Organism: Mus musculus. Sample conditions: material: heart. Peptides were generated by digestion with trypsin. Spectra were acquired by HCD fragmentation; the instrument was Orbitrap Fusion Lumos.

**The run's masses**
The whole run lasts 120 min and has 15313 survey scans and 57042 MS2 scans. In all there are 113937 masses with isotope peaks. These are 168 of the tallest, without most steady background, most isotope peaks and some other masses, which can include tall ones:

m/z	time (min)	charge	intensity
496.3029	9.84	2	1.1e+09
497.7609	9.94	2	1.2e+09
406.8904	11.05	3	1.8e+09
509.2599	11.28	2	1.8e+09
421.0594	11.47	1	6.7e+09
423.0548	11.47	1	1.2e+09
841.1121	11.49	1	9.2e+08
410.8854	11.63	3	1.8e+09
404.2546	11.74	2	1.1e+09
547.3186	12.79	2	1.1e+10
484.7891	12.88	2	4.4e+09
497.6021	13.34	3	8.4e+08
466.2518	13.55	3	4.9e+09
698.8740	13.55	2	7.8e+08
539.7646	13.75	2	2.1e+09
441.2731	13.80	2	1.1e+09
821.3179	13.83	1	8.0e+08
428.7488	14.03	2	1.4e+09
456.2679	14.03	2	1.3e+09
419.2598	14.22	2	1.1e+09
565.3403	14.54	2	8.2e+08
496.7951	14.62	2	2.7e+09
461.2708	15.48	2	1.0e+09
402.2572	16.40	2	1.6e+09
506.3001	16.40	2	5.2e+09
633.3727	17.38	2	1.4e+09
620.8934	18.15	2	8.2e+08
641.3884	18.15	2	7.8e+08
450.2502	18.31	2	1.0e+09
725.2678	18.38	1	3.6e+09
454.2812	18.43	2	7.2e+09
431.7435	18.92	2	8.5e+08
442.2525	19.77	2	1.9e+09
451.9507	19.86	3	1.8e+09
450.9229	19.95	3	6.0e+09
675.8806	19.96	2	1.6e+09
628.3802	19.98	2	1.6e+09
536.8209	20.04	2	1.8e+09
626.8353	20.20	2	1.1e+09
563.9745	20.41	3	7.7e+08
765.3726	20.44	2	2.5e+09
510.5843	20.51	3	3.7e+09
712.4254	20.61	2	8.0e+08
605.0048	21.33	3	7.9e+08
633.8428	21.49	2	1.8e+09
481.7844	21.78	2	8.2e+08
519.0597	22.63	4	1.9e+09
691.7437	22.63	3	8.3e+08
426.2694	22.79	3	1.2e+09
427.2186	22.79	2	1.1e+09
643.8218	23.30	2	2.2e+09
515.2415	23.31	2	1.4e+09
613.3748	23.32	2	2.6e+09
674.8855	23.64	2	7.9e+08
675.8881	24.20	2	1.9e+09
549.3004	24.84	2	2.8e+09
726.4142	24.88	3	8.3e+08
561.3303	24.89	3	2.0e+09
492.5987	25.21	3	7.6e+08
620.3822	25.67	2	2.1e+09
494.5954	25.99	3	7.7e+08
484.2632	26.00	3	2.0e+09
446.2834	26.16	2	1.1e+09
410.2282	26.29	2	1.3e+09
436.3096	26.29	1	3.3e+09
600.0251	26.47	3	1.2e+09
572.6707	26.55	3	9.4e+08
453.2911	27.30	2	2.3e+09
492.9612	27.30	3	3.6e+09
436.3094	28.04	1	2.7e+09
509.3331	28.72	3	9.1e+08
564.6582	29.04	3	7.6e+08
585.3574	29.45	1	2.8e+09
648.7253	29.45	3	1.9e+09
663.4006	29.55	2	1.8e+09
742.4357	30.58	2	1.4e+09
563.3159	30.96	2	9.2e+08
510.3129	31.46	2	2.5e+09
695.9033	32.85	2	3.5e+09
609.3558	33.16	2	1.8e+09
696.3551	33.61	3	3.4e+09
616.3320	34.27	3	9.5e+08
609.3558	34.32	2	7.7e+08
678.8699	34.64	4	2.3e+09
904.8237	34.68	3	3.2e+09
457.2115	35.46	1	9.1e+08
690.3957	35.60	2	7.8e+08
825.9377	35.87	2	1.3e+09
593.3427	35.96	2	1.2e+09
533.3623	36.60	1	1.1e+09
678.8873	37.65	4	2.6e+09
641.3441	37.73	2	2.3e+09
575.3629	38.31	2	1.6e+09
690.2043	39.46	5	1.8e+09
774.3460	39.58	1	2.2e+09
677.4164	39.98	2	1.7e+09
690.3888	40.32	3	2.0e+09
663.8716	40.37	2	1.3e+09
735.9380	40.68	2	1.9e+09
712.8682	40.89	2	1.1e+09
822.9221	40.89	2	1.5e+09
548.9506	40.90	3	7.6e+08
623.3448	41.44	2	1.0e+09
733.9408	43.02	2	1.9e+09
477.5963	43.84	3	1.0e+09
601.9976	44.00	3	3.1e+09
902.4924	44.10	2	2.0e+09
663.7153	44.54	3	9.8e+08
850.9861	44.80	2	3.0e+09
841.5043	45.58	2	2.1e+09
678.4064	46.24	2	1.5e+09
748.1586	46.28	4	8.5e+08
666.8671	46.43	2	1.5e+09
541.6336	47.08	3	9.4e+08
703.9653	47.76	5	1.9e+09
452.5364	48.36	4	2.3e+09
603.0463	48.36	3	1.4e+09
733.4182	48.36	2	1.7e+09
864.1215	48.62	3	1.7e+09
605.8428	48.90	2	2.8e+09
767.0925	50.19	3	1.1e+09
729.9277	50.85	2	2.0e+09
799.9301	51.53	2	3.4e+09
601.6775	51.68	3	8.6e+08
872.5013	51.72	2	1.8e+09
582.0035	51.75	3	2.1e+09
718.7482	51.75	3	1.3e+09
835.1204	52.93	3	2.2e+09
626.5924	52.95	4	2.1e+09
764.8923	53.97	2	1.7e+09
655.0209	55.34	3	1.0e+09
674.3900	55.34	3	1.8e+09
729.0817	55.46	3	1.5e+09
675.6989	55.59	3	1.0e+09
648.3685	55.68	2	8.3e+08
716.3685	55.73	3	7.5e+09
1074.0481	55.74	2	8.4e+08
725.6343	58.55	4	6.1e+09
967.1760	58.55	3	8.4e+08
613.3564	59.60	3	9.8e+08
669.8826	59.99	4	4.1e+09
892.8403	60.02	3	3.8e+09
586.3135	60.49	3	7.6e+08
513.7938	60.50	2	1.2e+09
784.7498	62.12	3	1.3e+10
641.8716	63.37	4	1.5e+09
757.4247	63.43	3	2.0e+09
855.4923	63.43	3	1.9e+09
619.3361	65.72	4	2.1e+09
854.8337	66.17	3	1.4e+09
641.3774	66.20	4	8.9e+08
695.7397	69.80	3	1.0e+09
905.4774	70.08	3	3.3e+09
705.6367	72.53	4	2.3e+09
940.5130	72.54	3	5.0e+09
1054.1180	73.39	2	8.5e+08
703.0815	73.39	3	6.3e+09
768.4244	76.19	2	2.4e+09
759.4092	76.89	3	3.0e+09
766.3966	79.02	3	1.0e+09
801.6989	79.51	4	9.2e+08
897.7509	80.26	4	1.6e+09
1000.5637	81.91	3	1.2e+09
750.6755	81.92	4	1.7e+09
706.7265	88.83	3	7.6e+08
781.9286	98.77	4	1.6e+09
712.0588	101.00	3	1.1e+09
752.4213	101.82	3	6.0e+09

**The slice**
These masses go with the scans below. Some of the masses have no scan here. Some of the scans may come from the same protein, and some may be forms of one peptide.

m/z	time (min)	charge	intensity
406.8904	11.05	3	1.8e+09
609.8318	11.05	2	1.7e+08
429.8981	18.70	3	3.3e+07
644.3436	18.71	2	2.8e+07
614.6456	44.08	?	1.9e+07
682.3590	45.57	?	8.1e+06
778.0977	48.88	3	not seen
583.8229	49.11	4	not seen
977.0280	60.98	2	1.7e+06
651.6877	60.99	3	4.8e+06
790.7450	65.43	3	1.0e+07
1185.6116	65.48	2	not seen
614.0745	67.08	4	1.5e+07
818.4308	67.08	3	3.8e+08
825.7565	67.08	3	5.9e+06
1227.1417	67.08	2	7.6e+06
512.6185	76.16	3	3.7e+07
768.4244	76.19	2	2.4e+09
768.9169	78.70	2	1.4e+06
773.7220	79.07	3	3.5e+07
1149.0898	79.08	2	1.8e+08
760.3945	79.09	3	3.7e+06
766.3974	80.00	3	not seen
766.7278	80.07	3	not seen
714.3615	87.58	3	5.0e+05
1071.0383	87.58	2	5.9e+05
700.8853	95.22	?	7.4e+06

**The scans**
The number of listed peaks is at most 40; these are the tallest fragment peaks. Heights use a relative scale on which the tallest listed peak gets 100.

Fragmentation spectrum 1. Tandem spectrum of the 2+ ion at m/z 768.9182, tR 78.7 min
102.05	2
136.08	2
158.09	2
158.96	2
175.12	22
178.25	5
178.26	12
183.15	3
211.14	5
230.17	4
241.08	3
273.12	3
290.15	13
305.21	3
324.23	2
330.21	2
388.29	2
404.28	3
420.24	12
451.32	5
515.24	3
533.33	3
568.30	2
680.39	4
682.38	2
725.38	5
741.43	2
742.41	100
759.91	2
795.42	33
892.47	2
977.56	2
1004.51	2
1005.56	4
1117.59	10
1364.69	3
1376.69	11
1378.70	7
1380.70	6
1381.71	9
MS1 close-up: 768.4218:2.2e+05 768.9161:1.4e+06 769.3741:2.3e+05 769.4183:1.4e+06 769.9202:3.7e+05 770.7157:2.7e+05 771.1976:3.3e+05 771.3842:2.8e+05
Peaks accounted for: 175.12 [y1 +R] | 290.15 [y2 +D] | 742.41 [y6] | 1004.51 [y8 +FD] | 1117.59 [y9 +L] | 420.24 [b1 +[TMTpro]-D] | 533.33 [b2 +L] | 680.39 [b3 +F] | 795.42 [b4 +D] | 892.47 [b5 +P] | 1005.56 [b6 +I] | 158.09 [y1-17] | 273.12 [y2-17] | 515.24 [y4-17] | 725.38 [y6-17] | 977.56 [a6] | 759.91 [precursor-18^2+] | 183.15 [PI-28 internal] | 211.14 [PI internal] | 324.23 [PII internal] | 568.30 [PIIQ[Deamidated]D internal] | 305.21 [cleaved tag]
Peptide call: [TMTpro]-DLFDPIIQ[Deamidated]DR
Confidence: very high, 98%
Next best: none found
From: Creatine kinase M-type (Ckm, P07310)

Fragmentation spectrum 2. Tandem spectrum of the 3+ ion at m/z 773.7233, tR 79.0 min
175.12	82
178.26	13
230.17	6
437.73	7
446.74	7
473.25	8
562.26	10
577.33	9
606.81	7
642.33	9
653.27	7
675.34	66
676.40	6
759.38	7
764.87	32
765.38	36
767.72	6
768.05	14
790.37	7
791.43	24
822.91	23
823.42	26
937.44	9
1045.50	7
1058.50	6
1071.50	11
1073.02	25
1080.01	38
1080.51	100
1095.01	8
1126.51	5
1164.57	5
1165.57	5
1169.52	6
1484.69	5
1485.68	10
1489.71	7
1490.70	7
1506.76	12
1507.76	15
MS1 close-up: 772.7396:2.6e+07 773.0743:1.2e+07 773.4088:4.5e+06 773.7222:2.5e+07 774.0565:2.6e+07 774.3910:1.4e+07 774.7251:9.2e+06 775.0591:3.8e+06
Peaks accounted for: 175.12 [y1 +R] | 562.26 [y5] | 675.34 [y6 +I] | 790.37 [y7 +D] | 937.44 [y8 +F] | 1164.57 [y11 +GAV] | 1506.76 [y15] | 577.33 [b4] | 676.40 [b5 +V] | 767.72 [precursor-18^3+] | 768.05 [precursor-17^3+] | 1165.57 [y11 iso1] | 1507.76 [y15 iso1]
Peptide call: [TMTpro]-GTGGVDTAAVGAVFDISNADR, carrying a sodium ion in place of a proton (+21.982 Da) at an undetermined site
Confidence: low, 40%
Next best: something unlisted (low, 60%)
From: Creatine kinase M-type (Ckm, P07310), if the peptide is right

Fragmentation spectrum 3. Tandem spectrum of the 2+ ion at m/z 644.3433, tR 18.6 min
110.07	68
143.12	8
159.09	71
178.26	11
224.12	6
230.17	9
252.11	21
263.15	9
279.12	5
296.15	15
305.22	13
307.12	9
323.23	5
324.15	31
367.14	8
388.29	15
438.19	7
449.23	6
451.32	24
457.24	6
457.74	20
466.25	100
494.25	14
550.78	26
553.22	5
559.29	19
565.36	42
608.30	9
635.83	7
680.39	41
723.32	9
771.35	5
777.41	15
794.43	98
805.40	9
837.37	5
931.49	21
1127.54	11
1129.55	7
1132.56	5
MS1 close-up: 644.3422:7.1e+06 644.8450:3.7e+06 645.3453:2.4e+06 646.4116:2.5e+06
Peaks accounted for: 451.32 [y1 +K[TMTpro]] | 565.36 [y2 +N] | 680.39 [y3 +D] | 794.43 [y4 +N] | 931.49 [y5 +H] | 466.25 [y5^2+] | 559.29 [y6^2+ +W] | 494.25 [b4] | 608.30 [b5 +N] | 723.32 [b6 +D] | 837.37 [b7 +N] | 777.41 [y4-17] | 457.24 [y5-18^2+] | 457.74 [y5-17^2+] | 550.78 [y6-17^2+] | 143.12 [a2] | 635.83 [precursor-17^2+] | 252.11 [HN internal] | 296.15 [WH-28 internal] | 324.15 [WH internal] | 367.14 [HND internal] | 438.19 [WHN internal] | 553.22 [WHND internal] | 110.07 [immonium H] | 159.09 [immonium W] | 305.22 [cleaved tag]
Peptide call: GIWHNDNK[TMTpro]
Confidence: very high, 99%
Next best: none found
From: Creatine kinase M-type (Ckm, P07310) (or a close relative)

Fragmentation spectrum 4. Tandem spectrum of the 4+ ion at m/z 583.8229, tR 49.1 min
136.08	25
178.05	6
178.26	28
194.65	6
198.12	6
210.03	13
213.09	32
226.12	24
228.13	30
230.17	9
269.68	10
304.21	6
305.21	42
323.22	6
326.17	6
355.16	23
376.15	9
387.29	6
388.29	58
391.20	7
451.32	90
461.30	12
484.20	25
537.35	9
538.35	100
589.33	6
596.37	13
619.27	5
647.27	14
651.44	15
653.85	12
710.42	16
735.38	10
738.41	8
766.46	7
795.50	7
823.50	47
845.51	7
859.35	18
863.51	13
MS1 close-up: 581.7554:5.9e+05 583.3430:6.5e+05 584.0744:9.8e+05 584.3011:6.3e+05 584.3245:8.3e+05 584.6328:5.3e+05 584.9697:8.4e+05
Peaks accounted for: 451.32 [y1 +K[TMTpro]] | 538.35 [y2 +S] | 269.68 [y2^2+] | 651.44 [y3 +L] | 766.46 [y4 +D] | 863.51 [y5 +P] | 228.13 [b2 +LN] | 391.20 [b3 +Y] | 823.50 [b4 +K[TMTpro]] | 589.33 [b7^2+ +PQE] | 653.85 [b8^2+ +E] | 735.38 [b9^2+ +Y] | 845.51 [y5-18] | 795.50 [a4] | 198.12 [PQ-28 internal] | 213.09 [PD internal] | 226.12 [PQ internal] | 326.17 [PDL internal] | 355.16 [PQE internal] | 376.15 [YPD internal] | 484.20 [PQEE internal] | 596.37 [YK[TMTpro] internal] | 647.27 [PQEEY internal] | 710.42 [NYK[TMTpro] internal] | 136.08 [immonium Y] | 305.21 [cleaved tag]
Peptide call: LNYK[TMTpro]PQEEYPDLSK[TMTpro]
Confidence: very high, 99%
Next best: none found
From: Creatine kinase M-type (Ckm, P07310)

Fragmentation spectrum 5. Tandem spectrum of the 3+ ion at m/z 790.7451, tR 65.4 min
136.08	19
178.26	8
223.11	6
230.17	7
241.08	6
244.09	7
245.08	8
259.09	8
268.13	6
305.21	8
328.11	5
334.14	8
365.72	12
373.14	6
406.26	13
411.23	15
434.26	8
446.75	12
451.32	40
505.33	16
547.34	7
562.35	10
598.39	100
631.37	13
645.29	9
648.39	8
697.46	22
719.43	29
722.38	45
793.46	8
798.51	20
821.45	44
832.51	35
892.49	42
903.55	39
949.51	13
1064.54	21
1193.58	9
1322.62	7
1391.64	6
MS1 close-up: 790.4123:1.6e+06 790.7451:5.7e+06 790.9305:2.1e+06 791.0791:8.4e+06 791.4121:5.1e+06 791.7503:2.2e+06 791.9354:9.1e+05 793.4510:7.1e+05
Peaks accounted for: 451.32 [y1 +K[TMTpro]] | 598.39 [y2 +F] | 697.46 [y3 +V] | 798.51 [y4 +T] | 406.26 [b1 +[TMTpro]-T] | 505.33 [b2 +V] | 562.35 [b3 +G] | 722.38 [b4 +C[Carbamidomethyl]] | 821.45 [b5 +V] | 892.49 [b6 +A] | 949.51 [b7 +G] | 1064.54 [b8 +D] | 1193.58 [b9 +E] | 1322.62 [b10 +E] | 1391.64 [b11-18] | 793.46 [a5] | 241.08 [EE-18 internal] | 244.09 [AGD internal] | 245.08 [DE internal] | 259.09 [EE internal] | 373.14 [AGDE internal] | 136.08 [immonium Y] | 305.21 [cleaved tag]
Peptide call: [TMTpro]-TVGC[Carbamidomethyl]VAGDEESYTVFK[TMTpro]
Confidence: very high, 99%
Next best: none found
From: Creatine kinase M-type (Ckm, P07310)

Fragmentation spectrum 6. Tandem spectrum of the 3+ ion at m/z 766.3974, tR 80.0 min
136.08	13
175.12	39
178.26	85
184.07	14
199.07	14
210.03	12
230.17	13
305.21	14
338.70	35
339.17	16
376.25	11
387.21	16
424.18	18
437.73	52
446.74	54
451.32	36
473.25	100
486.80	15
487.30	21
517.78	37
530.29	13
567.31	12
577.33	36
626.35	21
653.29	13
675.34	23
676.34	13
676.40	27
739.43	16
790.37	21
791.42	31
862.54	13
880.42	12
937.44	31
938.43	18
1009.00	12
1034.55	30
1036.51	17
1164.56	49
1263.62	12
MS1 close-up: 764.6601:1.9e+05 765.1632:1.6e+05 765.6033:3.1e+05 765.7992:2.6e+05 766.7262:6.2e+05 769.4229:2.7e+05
Peaks accounted for: 175.12 [y1 +R] | 675.34 [y6] | 790.37 [y7 +D] | 937.44 [y8 +F] | 1036.51 [y9 +V] | 1164.56 [y11 +GA] | 1263.62 [y12 +V] | 577.33 [b4] | 676.40 [b5 +V] | 791.42 [b6 +D] | 1034.55 [b9 +TAA] | 305.21 [cleaved tag]
Peptide call: [TMTpro]-GTGGVDTAAVGAVFDISNADR
Confidence: very high, 99%
Next best: none found
From: Creatine kinase M-type (Ckm, P07310)

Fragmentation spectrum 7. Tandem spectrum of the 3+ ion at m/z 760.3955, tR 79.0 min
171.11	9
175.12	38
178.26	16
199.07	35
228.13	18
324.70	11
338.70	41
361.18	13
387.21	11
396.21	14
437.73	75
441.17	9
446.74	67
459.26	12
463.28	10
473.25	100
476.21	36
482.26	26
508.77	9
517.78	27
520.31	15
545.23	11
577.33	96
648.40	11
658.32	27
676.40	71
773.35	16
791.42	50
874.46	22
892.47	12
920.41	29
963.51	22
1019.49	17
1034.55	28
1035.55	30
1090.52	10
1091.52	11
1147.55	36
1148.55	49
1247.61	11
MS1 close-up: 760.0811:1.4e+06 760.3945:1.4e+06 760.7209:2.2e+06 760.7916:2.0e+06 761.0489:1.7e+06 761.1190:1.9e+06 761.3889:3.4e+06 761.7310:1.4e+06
Peaks accounted for: 175.12 [y1 +R] | 361.18 [y3 +AD] | 463.28 [b2 +[TMTpro]-GT] | 520.31 [b3 +G] | 577.33 [b4 +G] | 676.40 [b5 +V] | 791.42 [b6 +D] | 892.47 [b7 +T] | 963.51 [b8 +A] | 1034.55 [b9 +A] | 545.23 [y5-17] | 658.32 [y6-17] | 874.46 [b7-18] | 648.40 [a5] | 228.13 [AVG internal] | 1035.55 [b9 iso1]
Peptide call: [TMTpro]-GTGGVDTAAVGAVFD[Dehydrated]ISNADR
Confidence: low, 45%
Next best: something unlisted (low, 55%)
From: Creatine kinase M-type (Ckm, P07310), if the peptide is right

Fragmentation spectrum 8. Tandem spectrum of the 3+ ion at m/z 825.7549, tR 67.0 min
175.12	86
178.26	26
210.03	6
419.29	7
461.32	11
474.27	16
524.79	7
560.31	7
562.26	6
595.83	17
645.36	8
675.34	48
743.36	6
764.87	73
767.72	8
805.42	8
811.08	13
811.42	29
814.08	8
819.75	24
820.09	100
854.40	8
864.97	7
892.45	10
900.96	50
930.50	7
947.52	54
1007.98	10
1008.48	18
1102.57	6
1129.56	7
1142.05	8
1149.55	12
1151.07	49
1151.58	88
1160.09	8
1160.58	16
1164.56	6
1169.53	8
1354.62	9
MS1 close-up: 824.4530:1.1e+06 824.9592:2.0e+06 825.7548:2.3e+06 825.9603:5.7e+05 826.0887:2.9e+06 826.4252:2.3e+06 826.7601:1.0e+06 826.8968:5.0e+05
Peaks accounted for: 175.12 [y1 +R] | 562.26 [y5] | 675.34 [y6 +I] | 764.87 [y15^2+] | 1007.98 [y21^2+] | 461.32 [b1 +[TMTpro]-R] | 947.52 [b7] | 474.27 [b7^2+] | 524.79 [b8^2+ +T] | 560.31 [b9^2+ +A] | 595.83 [b10^2+ +A] | 645.36 [b11^2+ +V] | 900.96 [b16^2+] | 1151.07 [b21^2+] | 1169.53 [y11-17] | 930.50 [b7-17] | 892.45 [b16-17^2+] | 819.75 [precursor-18^3+] | 820.09 [precursor-17^3+] | 1008.48 [y21^2+ iso1] | 1151.58 [b21^2+ iso1]
Peptide call: [TMTpro]-RGTGGVDTAAVGAVFDISNADR with a sodium ion in place of a proton (+21.982 Da) (unlocalised)
Confidence: low, 40%
Next best: something unlisted (low, 60%)
From: Creatine kinase M-type (Ckm, P07310), if the peptide is right

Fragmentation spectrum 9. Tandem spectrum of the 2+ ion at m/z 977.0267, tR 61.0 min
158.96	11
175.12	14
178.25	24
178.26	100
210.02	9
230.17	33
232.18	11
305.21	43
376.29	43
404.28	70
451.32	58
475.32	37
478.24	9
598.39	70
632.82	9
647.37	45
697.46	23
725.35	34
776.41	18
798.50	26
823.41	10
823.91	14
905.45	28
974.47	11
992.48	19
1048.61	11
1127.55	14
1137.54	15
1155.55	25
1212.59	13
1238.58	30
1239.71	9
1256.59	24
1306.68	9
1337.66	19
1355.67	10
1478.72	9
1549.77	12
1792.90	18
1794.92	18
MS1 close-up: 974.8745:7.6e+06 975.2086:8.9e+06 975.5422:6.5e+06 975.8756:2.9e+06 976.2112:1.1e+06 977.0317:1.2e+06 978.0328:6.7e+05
Relative to scan 5, the neutral mass is about 417.17 Da lighter. Recurring here: scan 5's y1, y2, y3 and y4. Shifted by that mass: that scan's b5 to 404.28 (b1 here), b6 to 475.32 (b2 here), b8 to 647.37 (b4 here), b9 to 776.41 (b5 here), b10 to 905.45 (b6 here).
Peaks accounted for: 451.32 [y1 +K[TMTpro]] | 598.39 [y2 +F] | 697.46 [y3 +V] | 798.50 [y4 +T] | 1048.61 [y6 +SY] | 1306.68 [y8 +EE] | 1478.72 [y10 +GD] | 1549.77 [y11 +A] | 404.28 [b1 +[TMTpro]-V] | 475.32 [b2 +A] | 647.37 [b4 +GD] | 776.41 [b5 +E] | 905.45 [b6 +E] | 992.48 [b7 +S] | 1155.55 [b8 +Y] | 1256.59 [b9 +T] | 1355.67 [b10 +V] | 974.47 [b7-18] | 1137.54 [b8-18] | 1238.58 [b9-18] | 1337.66 [b10-18] | 376.29 [a1] | 1127.55 [a8] | 305.21 [cleaved tag]
Peptide call: [TMTpro]-VAGDEESYTVFK[TMTpro]
Confidence: very high, 99%
Next best: none found
From: Creatine kinase M-type (Ckm, P07310)

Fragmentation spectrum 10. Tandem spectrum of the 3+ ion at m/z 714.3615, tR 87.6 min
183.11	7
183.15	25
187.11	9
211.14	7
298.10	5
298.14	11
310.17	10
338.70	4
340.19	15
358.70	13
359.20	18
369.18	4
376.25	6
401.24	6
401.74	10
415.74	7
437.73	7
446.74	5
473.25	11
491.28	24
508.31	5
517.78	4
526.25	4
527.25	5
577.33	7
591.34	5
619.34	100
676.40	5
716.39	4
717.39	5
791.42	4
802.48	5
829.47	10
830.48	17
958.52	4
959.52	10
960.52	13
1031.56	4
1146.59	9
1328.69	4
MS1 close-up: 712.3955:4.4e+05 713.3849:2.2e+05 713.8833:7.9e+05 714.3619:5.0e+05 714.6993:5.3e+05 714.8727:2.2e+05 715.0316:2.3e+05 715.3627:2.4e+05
Compared with scan 6, the neutral mass is about 156.11 Da lighter. Shared peaks include that scan's b4, b5 and b6.
Peaks accounted for: 577.33 [b4] | 676.40 [b5 +V] | 791.42 [b6 +D]
Peptide call: [TMTpro]-GTGGVDTAAVGAVFDISNAD
Confidence: low, 60%
Next best: something unlisted (low, 40%)
From: Creatine kinase M-type (Ckm, P07310), if the peptide is right

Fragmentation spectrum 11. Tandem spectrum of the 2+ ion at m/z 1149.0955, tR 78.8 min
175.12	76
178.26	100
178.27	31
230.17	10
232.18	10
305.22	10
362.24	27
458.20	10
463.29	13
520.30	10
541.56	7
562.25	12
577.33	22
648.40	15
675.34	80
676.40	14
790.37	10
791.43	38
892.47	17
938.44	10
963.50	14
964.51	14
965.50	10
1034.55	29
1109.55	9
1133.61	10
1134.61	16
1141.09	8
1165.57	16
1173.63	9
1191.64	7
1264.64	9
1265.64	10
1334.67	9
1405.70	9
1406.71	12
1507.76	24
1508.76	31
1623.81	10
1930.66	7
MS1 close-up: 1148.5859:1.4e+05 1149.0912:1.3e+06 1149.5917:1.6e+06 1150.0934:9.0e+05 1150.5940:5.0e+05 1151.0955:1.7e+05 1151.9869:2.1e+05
The same neutral mass as scan 6, at another charge. The peaks in common include scan 6's b4, b5, b6, b9, y1, y6 and y7.
Peaks accounted for: 175.12 [y1 +R] | 562.25 [y5] | 675.34 [y6 +I] | 790.37 [y7 +D] | 1334.67 [y13] | 1405.70 [y14 +A] | 362.24 [b1 +[TMTpro]-G] | 463.29 [b2 +T] | 520.30 [b3 +G] | 577.33 [b4 +G] | 676.40 [b5 +V] | 791.43 [b6 +D] | 892.47 [b7 +T] | 963.50 [b8 +A] | 1034.55 [b9 +A] | 1133.61 [b10 +V] | 458.20 [y4-17] | 648.40 [a5] | 305.22 [cleaved tag] | 964.51 [b8 iso1] | 1406.71 [y14 iso1]
Peptide call: [TMTpro]-GTGGVDTAAVGAVFDISNADR
Confidence: very high, 99%
Next best: none found
From: Creatine kinase M-type (Ckm, P07310)

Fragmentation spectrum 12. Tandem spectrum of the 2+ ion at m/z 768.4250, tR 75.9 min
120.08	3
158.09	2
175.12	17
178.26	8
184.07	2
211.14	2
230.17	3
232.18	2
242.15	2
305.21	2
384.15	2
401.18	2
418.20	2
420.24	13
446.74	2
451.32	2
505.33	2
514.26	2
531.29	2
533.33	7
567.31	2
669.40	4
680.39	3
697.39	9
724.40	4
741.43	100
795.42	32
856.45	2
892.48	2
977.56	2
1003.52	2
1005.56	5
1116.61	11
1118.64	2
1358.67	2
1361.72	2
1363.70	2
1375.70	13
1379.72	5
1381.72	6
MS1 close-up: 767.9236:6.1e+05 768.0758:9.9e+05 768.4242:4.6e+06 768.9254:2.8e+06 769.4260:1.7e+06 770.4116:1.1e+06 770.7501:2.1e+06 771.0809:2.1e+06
Compared with scan 1, this peptide measures about 0.99 Da lighter. Shared peaks include scan 1's b1, b2, b3, b4, b5, b6 and y1. Moved by the same mass: that scan's y6 to 741.43, y8 to 1003.52, y9 to 1116.61.
Peaks accounted for: 175.12 [y1 +R] | 418.20 [y3 +QD] | 531.29 [y4 +I] | 741.43 [y6 +PI] | 856.45 [y7 +D] | 1003.52 [y8 +F] | 1116.61 [y9 +L] | 420.24 [b1 +[TMTpro]-D] | 533.33 [b2 +L] | 680.39 [b3 +F] | 795.42 [b4 +D] | 892.48 [b5 +P] | 1005.56 [b6 +I] | 1118.64 [b7 +I] | 1361.72 [b9 +QD] | 158.09 [y1-17] | 401.18 [y3-17] | 514.26 [y4-17] | 724.40 [y6-17] | 505.33 [a2] | 977.56 [a6] | 211.14 [PI internal] | 242.15 [IQ internal] | 567.31 [PIIQD internal] | 120.08 [immonium F] | 305.21 [cleaved tag]
Peptide call: [TMTpro]-DLFDPIIQDR
Confidence: very high, 99%
Next best: none found
From: Creatine kinase M-type (Ckm, P07310)

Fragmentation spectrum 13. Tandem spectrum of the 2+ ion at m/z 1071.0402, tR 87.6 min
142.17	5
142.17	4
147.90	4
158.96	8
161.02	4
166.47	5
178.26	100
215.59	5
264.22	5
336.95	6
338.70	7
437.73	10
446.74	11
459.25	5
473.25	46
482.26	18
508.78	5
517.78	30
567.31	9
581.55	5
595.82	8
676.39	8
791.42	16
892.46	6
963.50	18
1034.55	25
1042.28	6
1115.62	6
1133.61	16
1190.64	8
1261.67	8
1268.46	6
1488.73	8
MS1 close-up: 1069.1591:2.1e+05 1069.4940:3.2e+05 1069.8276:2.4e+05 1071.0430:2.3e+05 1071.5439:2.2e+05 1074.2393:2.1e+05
Against scan 6, this peptide measures about 156.10 Da lighter. The peaks in common include that scan's b5, b6 and b9.
Peaks accounted for: 676.39 [b5] | 791.42 [b6 +D] | 892.46 [b7 +T] | 963.50 [b8 +A] | 1034.55 [b9 +A] | 1133.61 [b10 +V] | 1190.64 [b11 +G] | 1261.67 [b12 +A]
Peptide call: [TMTpro]-GTGGVDTAAVGAVFDISNAD
Confidence: high, 90%
Next best: none found
From: Creatine kinase M-type (Ckm, P07310)

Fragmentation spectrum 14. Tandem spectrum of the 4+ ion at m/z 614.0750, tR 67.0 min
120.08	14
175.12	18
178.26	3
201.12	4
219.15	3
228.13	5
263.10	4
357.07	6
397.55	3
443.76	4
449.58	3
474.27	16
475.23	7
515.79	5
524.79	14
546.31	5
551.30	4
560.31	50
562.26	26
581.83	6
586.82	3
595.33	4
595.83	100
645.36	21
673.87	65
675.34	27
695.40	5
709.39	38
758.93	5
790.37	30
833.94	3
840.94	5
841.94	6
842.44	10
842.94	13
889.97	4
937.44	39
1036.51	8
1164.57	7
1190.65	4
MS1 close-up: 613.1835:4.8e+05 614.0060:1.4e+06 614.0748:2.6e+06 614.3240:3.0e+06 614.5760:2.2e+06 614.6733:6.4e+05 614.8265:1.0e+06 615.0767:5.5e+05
Relative to scan 11, this peptide measures about 156.09 Da heavier. The peaks in common include that scan's y1, y5, y6 and y7. Shifted by that mass: scan 11's b9 to 1190.65 (b10 here).
Peaks accounted for: 175.12 [y1 +R] | 475.23 [y4 +NAD] | 562.26 [y5 +S] | 675.34 [y6 +I] | 790.37 [y7 +D] | 937.44 [y8 +F] | 1036.51 [y9 +V] | 1164.57 [y11 +GA] | 474.27 [b7^2+] | 524.79 [b8^2+ +T] | 560.31 [b9^2+ +A] | 1190.65 [b10 +A] | 595.83 [b10^2+] | 645.36 [b11^2+ +V] | 673.87 [b12^2+ +G] | 709.39 [b13^2+ +A] | 758.93 [b14^2+ +V] | 889.97 [b16^2+ +FD] | 515.79 [b8-18^2+] | 551.30 [b9-18^2+] | 586.82 [b10-18^2+] | 201.12 [IS internal] | 228.13 [AVG internal] | 263.10 [FD internal] | 120.08 [immonium F]
Peptide call: [TMTpro]-RGTGGVDTAAVGAVFDISNADR
Confidence: very high, 99%
Next best: none found
From: Creatine kinase M-type (Ckm, P07310)

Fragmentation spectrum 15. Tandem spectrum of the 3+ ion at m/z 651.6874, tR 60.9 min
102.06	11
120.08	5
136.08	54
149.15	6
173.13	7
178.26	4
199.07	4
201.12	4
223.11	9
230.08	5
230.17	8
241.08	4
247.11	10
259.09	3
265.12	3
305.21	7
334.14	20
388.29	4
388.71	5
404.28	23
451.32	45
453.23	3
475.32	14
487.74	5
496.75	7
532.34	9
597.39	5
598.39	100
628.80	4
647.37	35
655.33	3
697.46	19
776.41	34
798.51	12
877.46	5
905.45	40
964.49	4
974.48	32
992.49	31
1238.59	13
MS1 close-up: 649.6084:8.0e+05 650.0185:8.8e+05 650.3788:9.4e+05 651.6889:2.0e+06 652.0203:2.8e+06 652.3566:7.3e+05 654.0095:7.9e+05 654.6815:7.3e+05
Same neutral mass as scan 9, in a different charge state and at about the same time. Recurring here: scan 9's b4, b5, b6, b7, y1, y2, y3 and y4.
Peaks accounted for: 451.32 [y1 +K[TMTpro]] | 598.39 [y2 +F] | 697.46 [y3 +V] | 798.51 [y4 +T] | 404.28 [b1 +[TMTpro]-V] | 475.32 [b2 +A] | 532.34 [b3 +G] | 647.37 [b4 +D] | 776.41 [b5 +E] | 905.45 [b6 +E] | 992.49 [b7 +S] | 974.48 [b7-18] | 1238.59 [b9-18] | 877.46 [a6] | 964.49 [a7] | 173.13 [TV-28 internal] | 201.12 [TV internal] | 241.08 [EE-18 internal] | 247.11 [YT-18 internal] | 259.09 [EE internal] | 265.12 [YT internal] | 102.06 [immonium E] | 120.08 [immonium F] | 136.08 [immonium Y] | 305.21 [cleaved tag]
Peptide call: [TMTpro]-VAGDEESYTVFK[TMTpro]
Confidence: very high, 99%
Next best: none found
From: Creatine kinase M-type (Ckm, P07310)

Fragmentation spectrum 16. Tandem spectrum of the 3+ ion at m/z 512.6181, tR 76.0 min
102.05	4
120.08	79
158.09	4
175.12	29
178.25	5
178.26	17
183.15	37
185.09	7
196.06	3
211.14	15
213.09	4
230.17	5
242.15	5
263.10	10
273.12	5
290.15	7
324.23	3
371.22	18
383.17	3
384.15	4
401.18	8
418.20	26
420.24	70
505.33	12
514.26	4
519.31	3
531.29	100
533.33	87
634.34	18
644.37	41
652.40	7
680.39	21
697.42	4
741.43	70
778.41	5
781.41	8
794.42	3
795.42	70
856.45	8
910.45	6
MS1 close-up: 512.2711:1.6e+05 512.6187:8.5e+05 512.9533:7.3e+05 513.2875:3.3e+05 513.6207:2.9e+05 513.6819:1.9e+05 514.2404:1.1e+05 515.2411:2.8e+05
Same neutral mass as scan 12, at another charge and at about the same time. Shared peaks include that scan's b2, b3, b4, y1, y3, y4, y6 and y7.
Peaks accounted for: 175.12 [y1 +R] | 290.15 [y2 +D] | 418.20 [y3 +Q] | 531.29 [y4 +I] | 644.37 [y5 +I] | 741.43 [y6 +P] | 371.22 [y6^2+] | 856.45 [y7 +D] | 420.24 [b1 +[TMTpro]-D] | 533.33 [b2 +L] | 680.39 [b3 +F] | 795.42 [b4 +D] | 158.09 [y1-17] | 273.12 [y2-17] | 401.18 [y3-17] | 514.26 [y4-17] | 505.33 [a2] | 652.40 [a3] | 183.15 [PI-28 internal] | 185.09 [DP-28 internal] | 211.14 [PI internal] | 213.09 [DP internal] | 242.15 [IQ internal] | 263.10 [FD internal] | 324.23 [PII internal] | 120.08 [immonium F]
Peptide call: [TMTpro]-DLFDPIIQDR
Confidence: very high, 99%
Next best: none found
From: Creatine kinase M-type (Ckm, P07310)

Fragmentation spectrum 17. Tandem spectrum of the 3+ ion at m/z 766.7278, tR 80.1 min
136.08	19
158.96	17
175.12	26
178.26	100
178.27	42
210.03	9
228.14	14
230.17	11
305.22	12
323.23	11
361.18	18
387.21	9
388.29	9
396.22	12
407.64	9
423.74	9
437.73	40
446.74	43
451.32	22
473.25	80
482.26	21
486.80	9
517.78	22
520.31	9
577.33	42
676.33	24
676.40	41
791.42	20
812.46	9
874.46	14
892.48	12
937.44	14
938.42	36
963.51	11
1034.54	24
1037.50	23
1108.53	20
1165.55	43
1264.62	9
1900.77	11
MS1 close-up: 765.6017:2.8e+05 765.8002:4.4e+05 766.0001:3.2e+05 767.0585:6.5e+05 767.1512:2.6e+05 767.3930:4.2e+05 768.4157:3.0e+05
Compared with scan 11, the neutral mass is about 0.99 Da heavier. Shared peaks include scan 11's b3, b4, b5, b6, b7, b8, b9 and y1. Moved by the same mass: scan 11's y6 to 676.33.
Peaks accounted for: 175.12 [y1 +R] | 361.18 [y3 +AD] | 676.33 [y6 +ISN[Deamidated]] | 938.42 [y8 +FD] | 1037.50 [y9 +V] | 1108.53 [y10 +A] | 1165.55 [y11 +G] | 1264.62 [y12 +V] | 520.31 [b3 +[TMTpro]-GTG] | 577.33 [b4 +G] | 676.40 [b5 +V] | 791.42 [b6 +D] | 892.48 [b7 +T] | 963.51 [b8 +A] | 1034.54 [b9 +A] | 874.46 [b7-18] | 228.14 [AVG internal] | 305.22 [cleaved tag]
Peptide call: [TMTpro]-GTGGVDTAAVGAVFDISN[Deamidated]ADR
Confidence: high, 95%
Next best: none found
From: Creatine kinase M-type (Ckm, P07310)

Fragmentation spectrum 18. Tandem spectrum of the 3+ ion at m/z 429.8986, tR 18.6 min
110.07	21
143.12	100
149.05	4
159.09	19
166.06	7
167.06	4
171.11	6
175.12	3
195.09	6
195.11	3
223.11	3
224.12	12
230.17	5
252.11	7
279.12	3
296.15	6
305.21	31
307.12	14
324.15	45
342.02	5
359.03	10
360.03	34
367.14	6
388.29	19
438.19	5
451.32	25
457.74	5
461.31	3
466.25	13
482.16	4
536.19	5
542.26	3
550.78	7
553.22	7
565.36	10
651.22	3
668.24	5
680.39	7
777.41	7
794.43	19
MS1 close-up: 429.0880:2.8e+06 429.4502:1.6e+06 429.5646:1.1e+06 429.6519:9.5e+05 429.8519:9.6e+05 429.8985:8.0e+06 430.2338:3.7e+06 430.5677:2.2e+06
Same neutral mass as scan 3, in a different charge state and at about the same time. Shared peaks include that scan's y1, y2, y3, y4 and y5^2+.
Peaks accounted for: 451.32 [y1 +K[TMTpro]] | 565.36 [y2 +N] | 680.39 [y3 +D] | 794.43 [y4 +N] | 466.25 [y5^2+ +H] | 171.11 [b2 +GI] | 777.41 [y4-17] | 457.74 [y5-17^2+] | 550.78 [y6-17^2+] | 143.12 [a2] | 252.11 [HN internal] | 296.15 [WH-28 internal] | 324.15 [WH internal] | 367.14 [HND internal] | 438.19 [WHN internal] | 553.22 [WHND internal] | 110.07 [immonium H] | 159.09 [immonium W] | 305.21 [cleaved tag]
Peptide call: GIWHNDNK[TMTpro]
Confidence: very high, 99%
Next best: none found
From: Creatine kinase M-type (Ckm, P07310) (or a close relative)

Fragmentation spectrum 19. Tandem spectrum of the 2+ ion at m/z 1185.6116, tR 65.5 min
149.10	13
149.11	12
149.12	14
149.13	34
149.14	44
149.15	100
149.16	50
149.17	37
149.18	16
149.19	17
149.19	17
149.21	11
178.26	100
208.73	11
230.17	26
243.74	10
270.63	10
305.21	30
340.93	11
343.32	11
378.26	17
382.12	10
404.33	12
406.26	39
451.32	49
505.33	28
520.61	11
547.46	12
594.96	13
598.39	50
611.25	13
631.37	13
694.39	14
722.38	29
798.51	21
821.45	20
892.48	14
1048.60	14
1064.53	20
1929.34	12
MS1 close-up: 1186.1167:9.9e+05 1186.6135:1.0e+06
Same neutral mass as scan 5, at another charge and at about the same time. Shared peaks include that scan's b2, b4, b5, b6, b8, y1, y2 and y4.
Peaks accounted for: 451.32 [y1 +K[TMTpro]] | 598.39 [y2 +F] | 798.51 [y4 +TV] | 1048.60 [y6 +SY] | 406.26 [b1 +[TMTpro]-T] | 505.33 [b2 +V] | 722.38 [b4 +GC[Carbamidomethyl]] | 821.45 [b5 +V] | 892.48 [b6 +A] | 1064.53 [b8 +GD] | 378.26 [a1] | 694.39 [a4] | 305.21 [cleaved tag]
Peptide call: [TMTpro]-TVGC[Carbamidomethyl]VAGDEESYTVFK[TMTpro]
Confidence: very high, 99%
Next best: none found
From: Creatine kinase M-type (Ckm, P07310)

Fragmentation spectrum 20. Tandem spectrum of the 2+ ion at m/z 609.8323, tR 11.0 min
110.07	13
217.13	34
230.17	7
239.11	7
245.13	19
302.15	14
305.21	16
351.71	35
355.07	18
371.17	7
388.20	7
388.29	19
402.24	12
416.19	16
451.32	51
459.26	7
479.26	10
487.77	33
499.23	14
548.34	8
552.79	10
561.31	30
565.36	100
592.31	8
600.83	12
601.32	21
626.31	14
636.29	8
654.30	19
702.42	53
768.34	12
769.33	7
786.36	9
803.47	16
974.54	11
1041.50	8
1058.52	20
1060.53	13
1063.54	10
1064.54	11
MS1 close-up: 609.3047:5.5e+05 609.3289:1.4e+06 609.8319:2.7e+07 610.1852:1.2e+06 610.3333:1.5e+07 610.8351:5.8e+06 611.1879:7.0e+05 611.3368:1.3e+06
Peaks accounted for: 451.32 [y1 +K[TMTpro]] | 565.36 [y2 +N] | 702.42 [y3 +H] | 803.47 [y4 +T] | 402.24 [y4^2+] | 459.26 [y5^2+ +N] | 974.54 [y6 +G] | 487.77 [y6^2+] | 561.31 [y7^2+ +F] | 245.13 [b2 +PF] | 302.15 [b3 +G] | 416.19 [b4 +N] | 654.30 [b6 +TH] | 768.34 [b7 +N] | 548.34 [y2-17] | 479.26 [y6-17^2+] | 552.79 [y7-17^2+] | 499.23 [b5-18] | 636.29 [b6-18] | 217.13 [a2] | 388.20 [a4] | 626.31 [a6] | 600.83 [precursor-18^2+] | 601.32 [precursor-17^2+] | 239.11 [TH internal] | 110.07 [immonium H] | 305.21 [cleaved tag]
Peptide call: PFGNTHNK[TMTpro]
Confidence: very high, 99%
Next best: none found
From: Creatine kinase M-type (Ckm, P07310)

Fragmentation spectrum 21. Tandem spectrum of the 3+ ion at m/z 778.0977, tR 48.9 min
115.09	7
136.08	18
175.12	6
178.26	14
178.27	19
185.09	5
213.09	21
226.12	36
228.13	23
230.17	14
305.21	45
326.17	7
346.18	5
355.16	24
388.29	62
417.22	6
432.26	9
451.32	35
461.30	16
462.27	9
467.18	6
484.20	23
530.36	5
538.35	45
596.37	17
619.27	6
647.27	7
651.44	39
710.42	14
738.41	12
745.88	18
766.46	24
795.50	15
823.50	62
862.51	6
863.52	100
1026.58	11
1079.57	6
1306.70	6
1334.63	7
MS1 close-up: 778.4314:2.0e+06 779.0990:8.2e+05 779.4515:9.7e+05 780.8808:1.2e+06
Same neutral mass as scan 4, at another charge and at about the same time. Recurring here: scan 4's b2, b4, y1, y2, y3, y4 and y5.
Peaks accounted for: 451.32 [y1 +K[TMTpro]] | 538.35 [y2 +S] | 651.44 [y3 +L] | 766.46 [y4 +D] | 863.52 [y5 +P] | 432.26 [y5^2+] | 1026.58 [y6 +Y] | 228.13 [b2 +LN] | 823.50 [b4 +YK[TMTpro]] | 1306.70 [b8] | 795.50 [a4] | 185.09 [PD-28 internal] | 213.09 [PD internal] | 226.12 [PQ internal] | 326.17 [PDL internal] | 355.16 [PQE internal] | 484.20 [PQEE internal] | 530.36 [K[TMTpro]P internal] | 596.37 [YK[TMTpro] internal] | 647.27 [PQEEY internal] | 710.42 [NYK[TMTpro] internal] | 136.08 [immonium Y] | 305.21 [cleaved tag]
Peptide call: LNYK[TMTpro]PQEEYPDLSK[TMTpro]
Confidence: very high, 99%
Next best: none found
From: Creatine kinase M-type (Ckm, P07310)

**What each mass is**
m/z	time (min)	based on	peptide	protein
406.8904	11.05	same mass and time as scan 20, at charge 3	PFGNTHNK[TMTpro]	Ckm
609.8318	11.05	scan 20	PFGNTHNK[TMTpro]	Ckm
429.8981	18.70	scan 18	GIWHNDNK[TMTpro]	Ckm (or a close relative)
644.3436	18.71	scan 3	GIWHNDNK[TMTpro]	Ckm (or a close relative)
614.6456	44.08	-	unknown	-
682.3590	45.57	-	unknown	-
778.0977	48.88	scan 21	LNYK[TMTpro]PQEEYPDLSK[TMTpro]	Ckm
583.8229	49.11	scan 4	LNYK[TMTpro]PQEEYPDLSK[TMTpro]	Ckm
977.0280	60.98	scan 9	[TMTpro]-VAGDEESYTVFK[TMTpro]	Ckm
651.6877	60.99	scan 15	[TMTpro]-VAGDEESYTVFK[TMTpro]	Ckm
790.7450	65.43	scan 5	[TMTpro]-TVGC[Carbamidomethyl]VAGDEESYTVFK[TMTpro]	Ckm
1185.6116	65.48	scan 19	[TMTpro]-TVGC[Carbamidomethyl]VAGDEESYTVFK[TMTpro]	Ckm
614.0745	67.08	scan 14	[TMTpro]-RGTGGVDTAAVGAVFDISNADR	Ckm
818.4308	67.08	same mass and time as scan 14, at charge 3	[TMTpro]-RGTGGVDTAAVGAVFDISNADR	Ckm
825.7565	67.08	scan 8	[TMTpro]-RGTGGVDTAAVGAVFDISNADR and a sodium ion in place of a proton (+21.982 Da), position not fixed by the fragments (only a guess)	Ckm, if the peptide is right
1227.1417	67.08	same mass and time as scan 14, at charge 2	[TMTpro]-RGTGGVDTAAVGAVFDISNADR	Ckm
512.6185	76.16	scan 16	[TMTpro]-DLFDPIIQDR	Ckm
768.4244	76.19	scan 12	[TMTpro]-DLFDPIIQDR	Ckm
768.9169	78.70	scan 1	[TMTpro]-DLFDPIIQ[Deamidated]DR	Ckm
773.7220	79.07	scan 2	[TMTpro]-GTGGVDTAAVGAVFDISNADR with a sodium ion in place of a proton (+21.982 Da); the site is not settled (only a guess)	Ckm, if the peptide is right
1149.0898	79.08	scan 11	[TMTpro]-GTGGVDTAAVGAVFDISNADR	Ckm
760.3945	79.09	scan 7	[TMTpro]-GTGGVDTAAVGAVFD[Dehydrated]ISNADR (only a guess)	Ckm, if the peptide is right
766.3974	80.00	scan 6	[TMTpro]-GTGGVDTAAVGAVFDISNADR	Ckm
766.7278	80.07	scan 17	[TMTpro]-GTGGVDTAAVGAVFDISN[Deamidated]ADR	Ckm
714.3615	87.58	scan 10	[TMTpro]-GTGGVDTAAVGAVFDISNAD (uncertain)	Ckm, if the peptide is right
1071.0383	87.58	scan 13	[TMTpro]-GTGGVDTAAVGAVFDISNAD	Ckm
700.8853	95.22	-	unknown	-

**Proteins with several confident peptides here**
- Scans 1, 3, 4, 5, 6, 9, 11, 12, 13, 14, 15, 16, 17, 18, 19, 20 and 21: 9 peptides of Creatine kinase M-type (Ckm, P07310). These scans cover residues 2-9, 12-25, 71-96, 216-223 and 320-341 of its 381 residues. 1 of the peptides could also come from a close relative. Scans 2, 7, 8 and 10 may belong here too.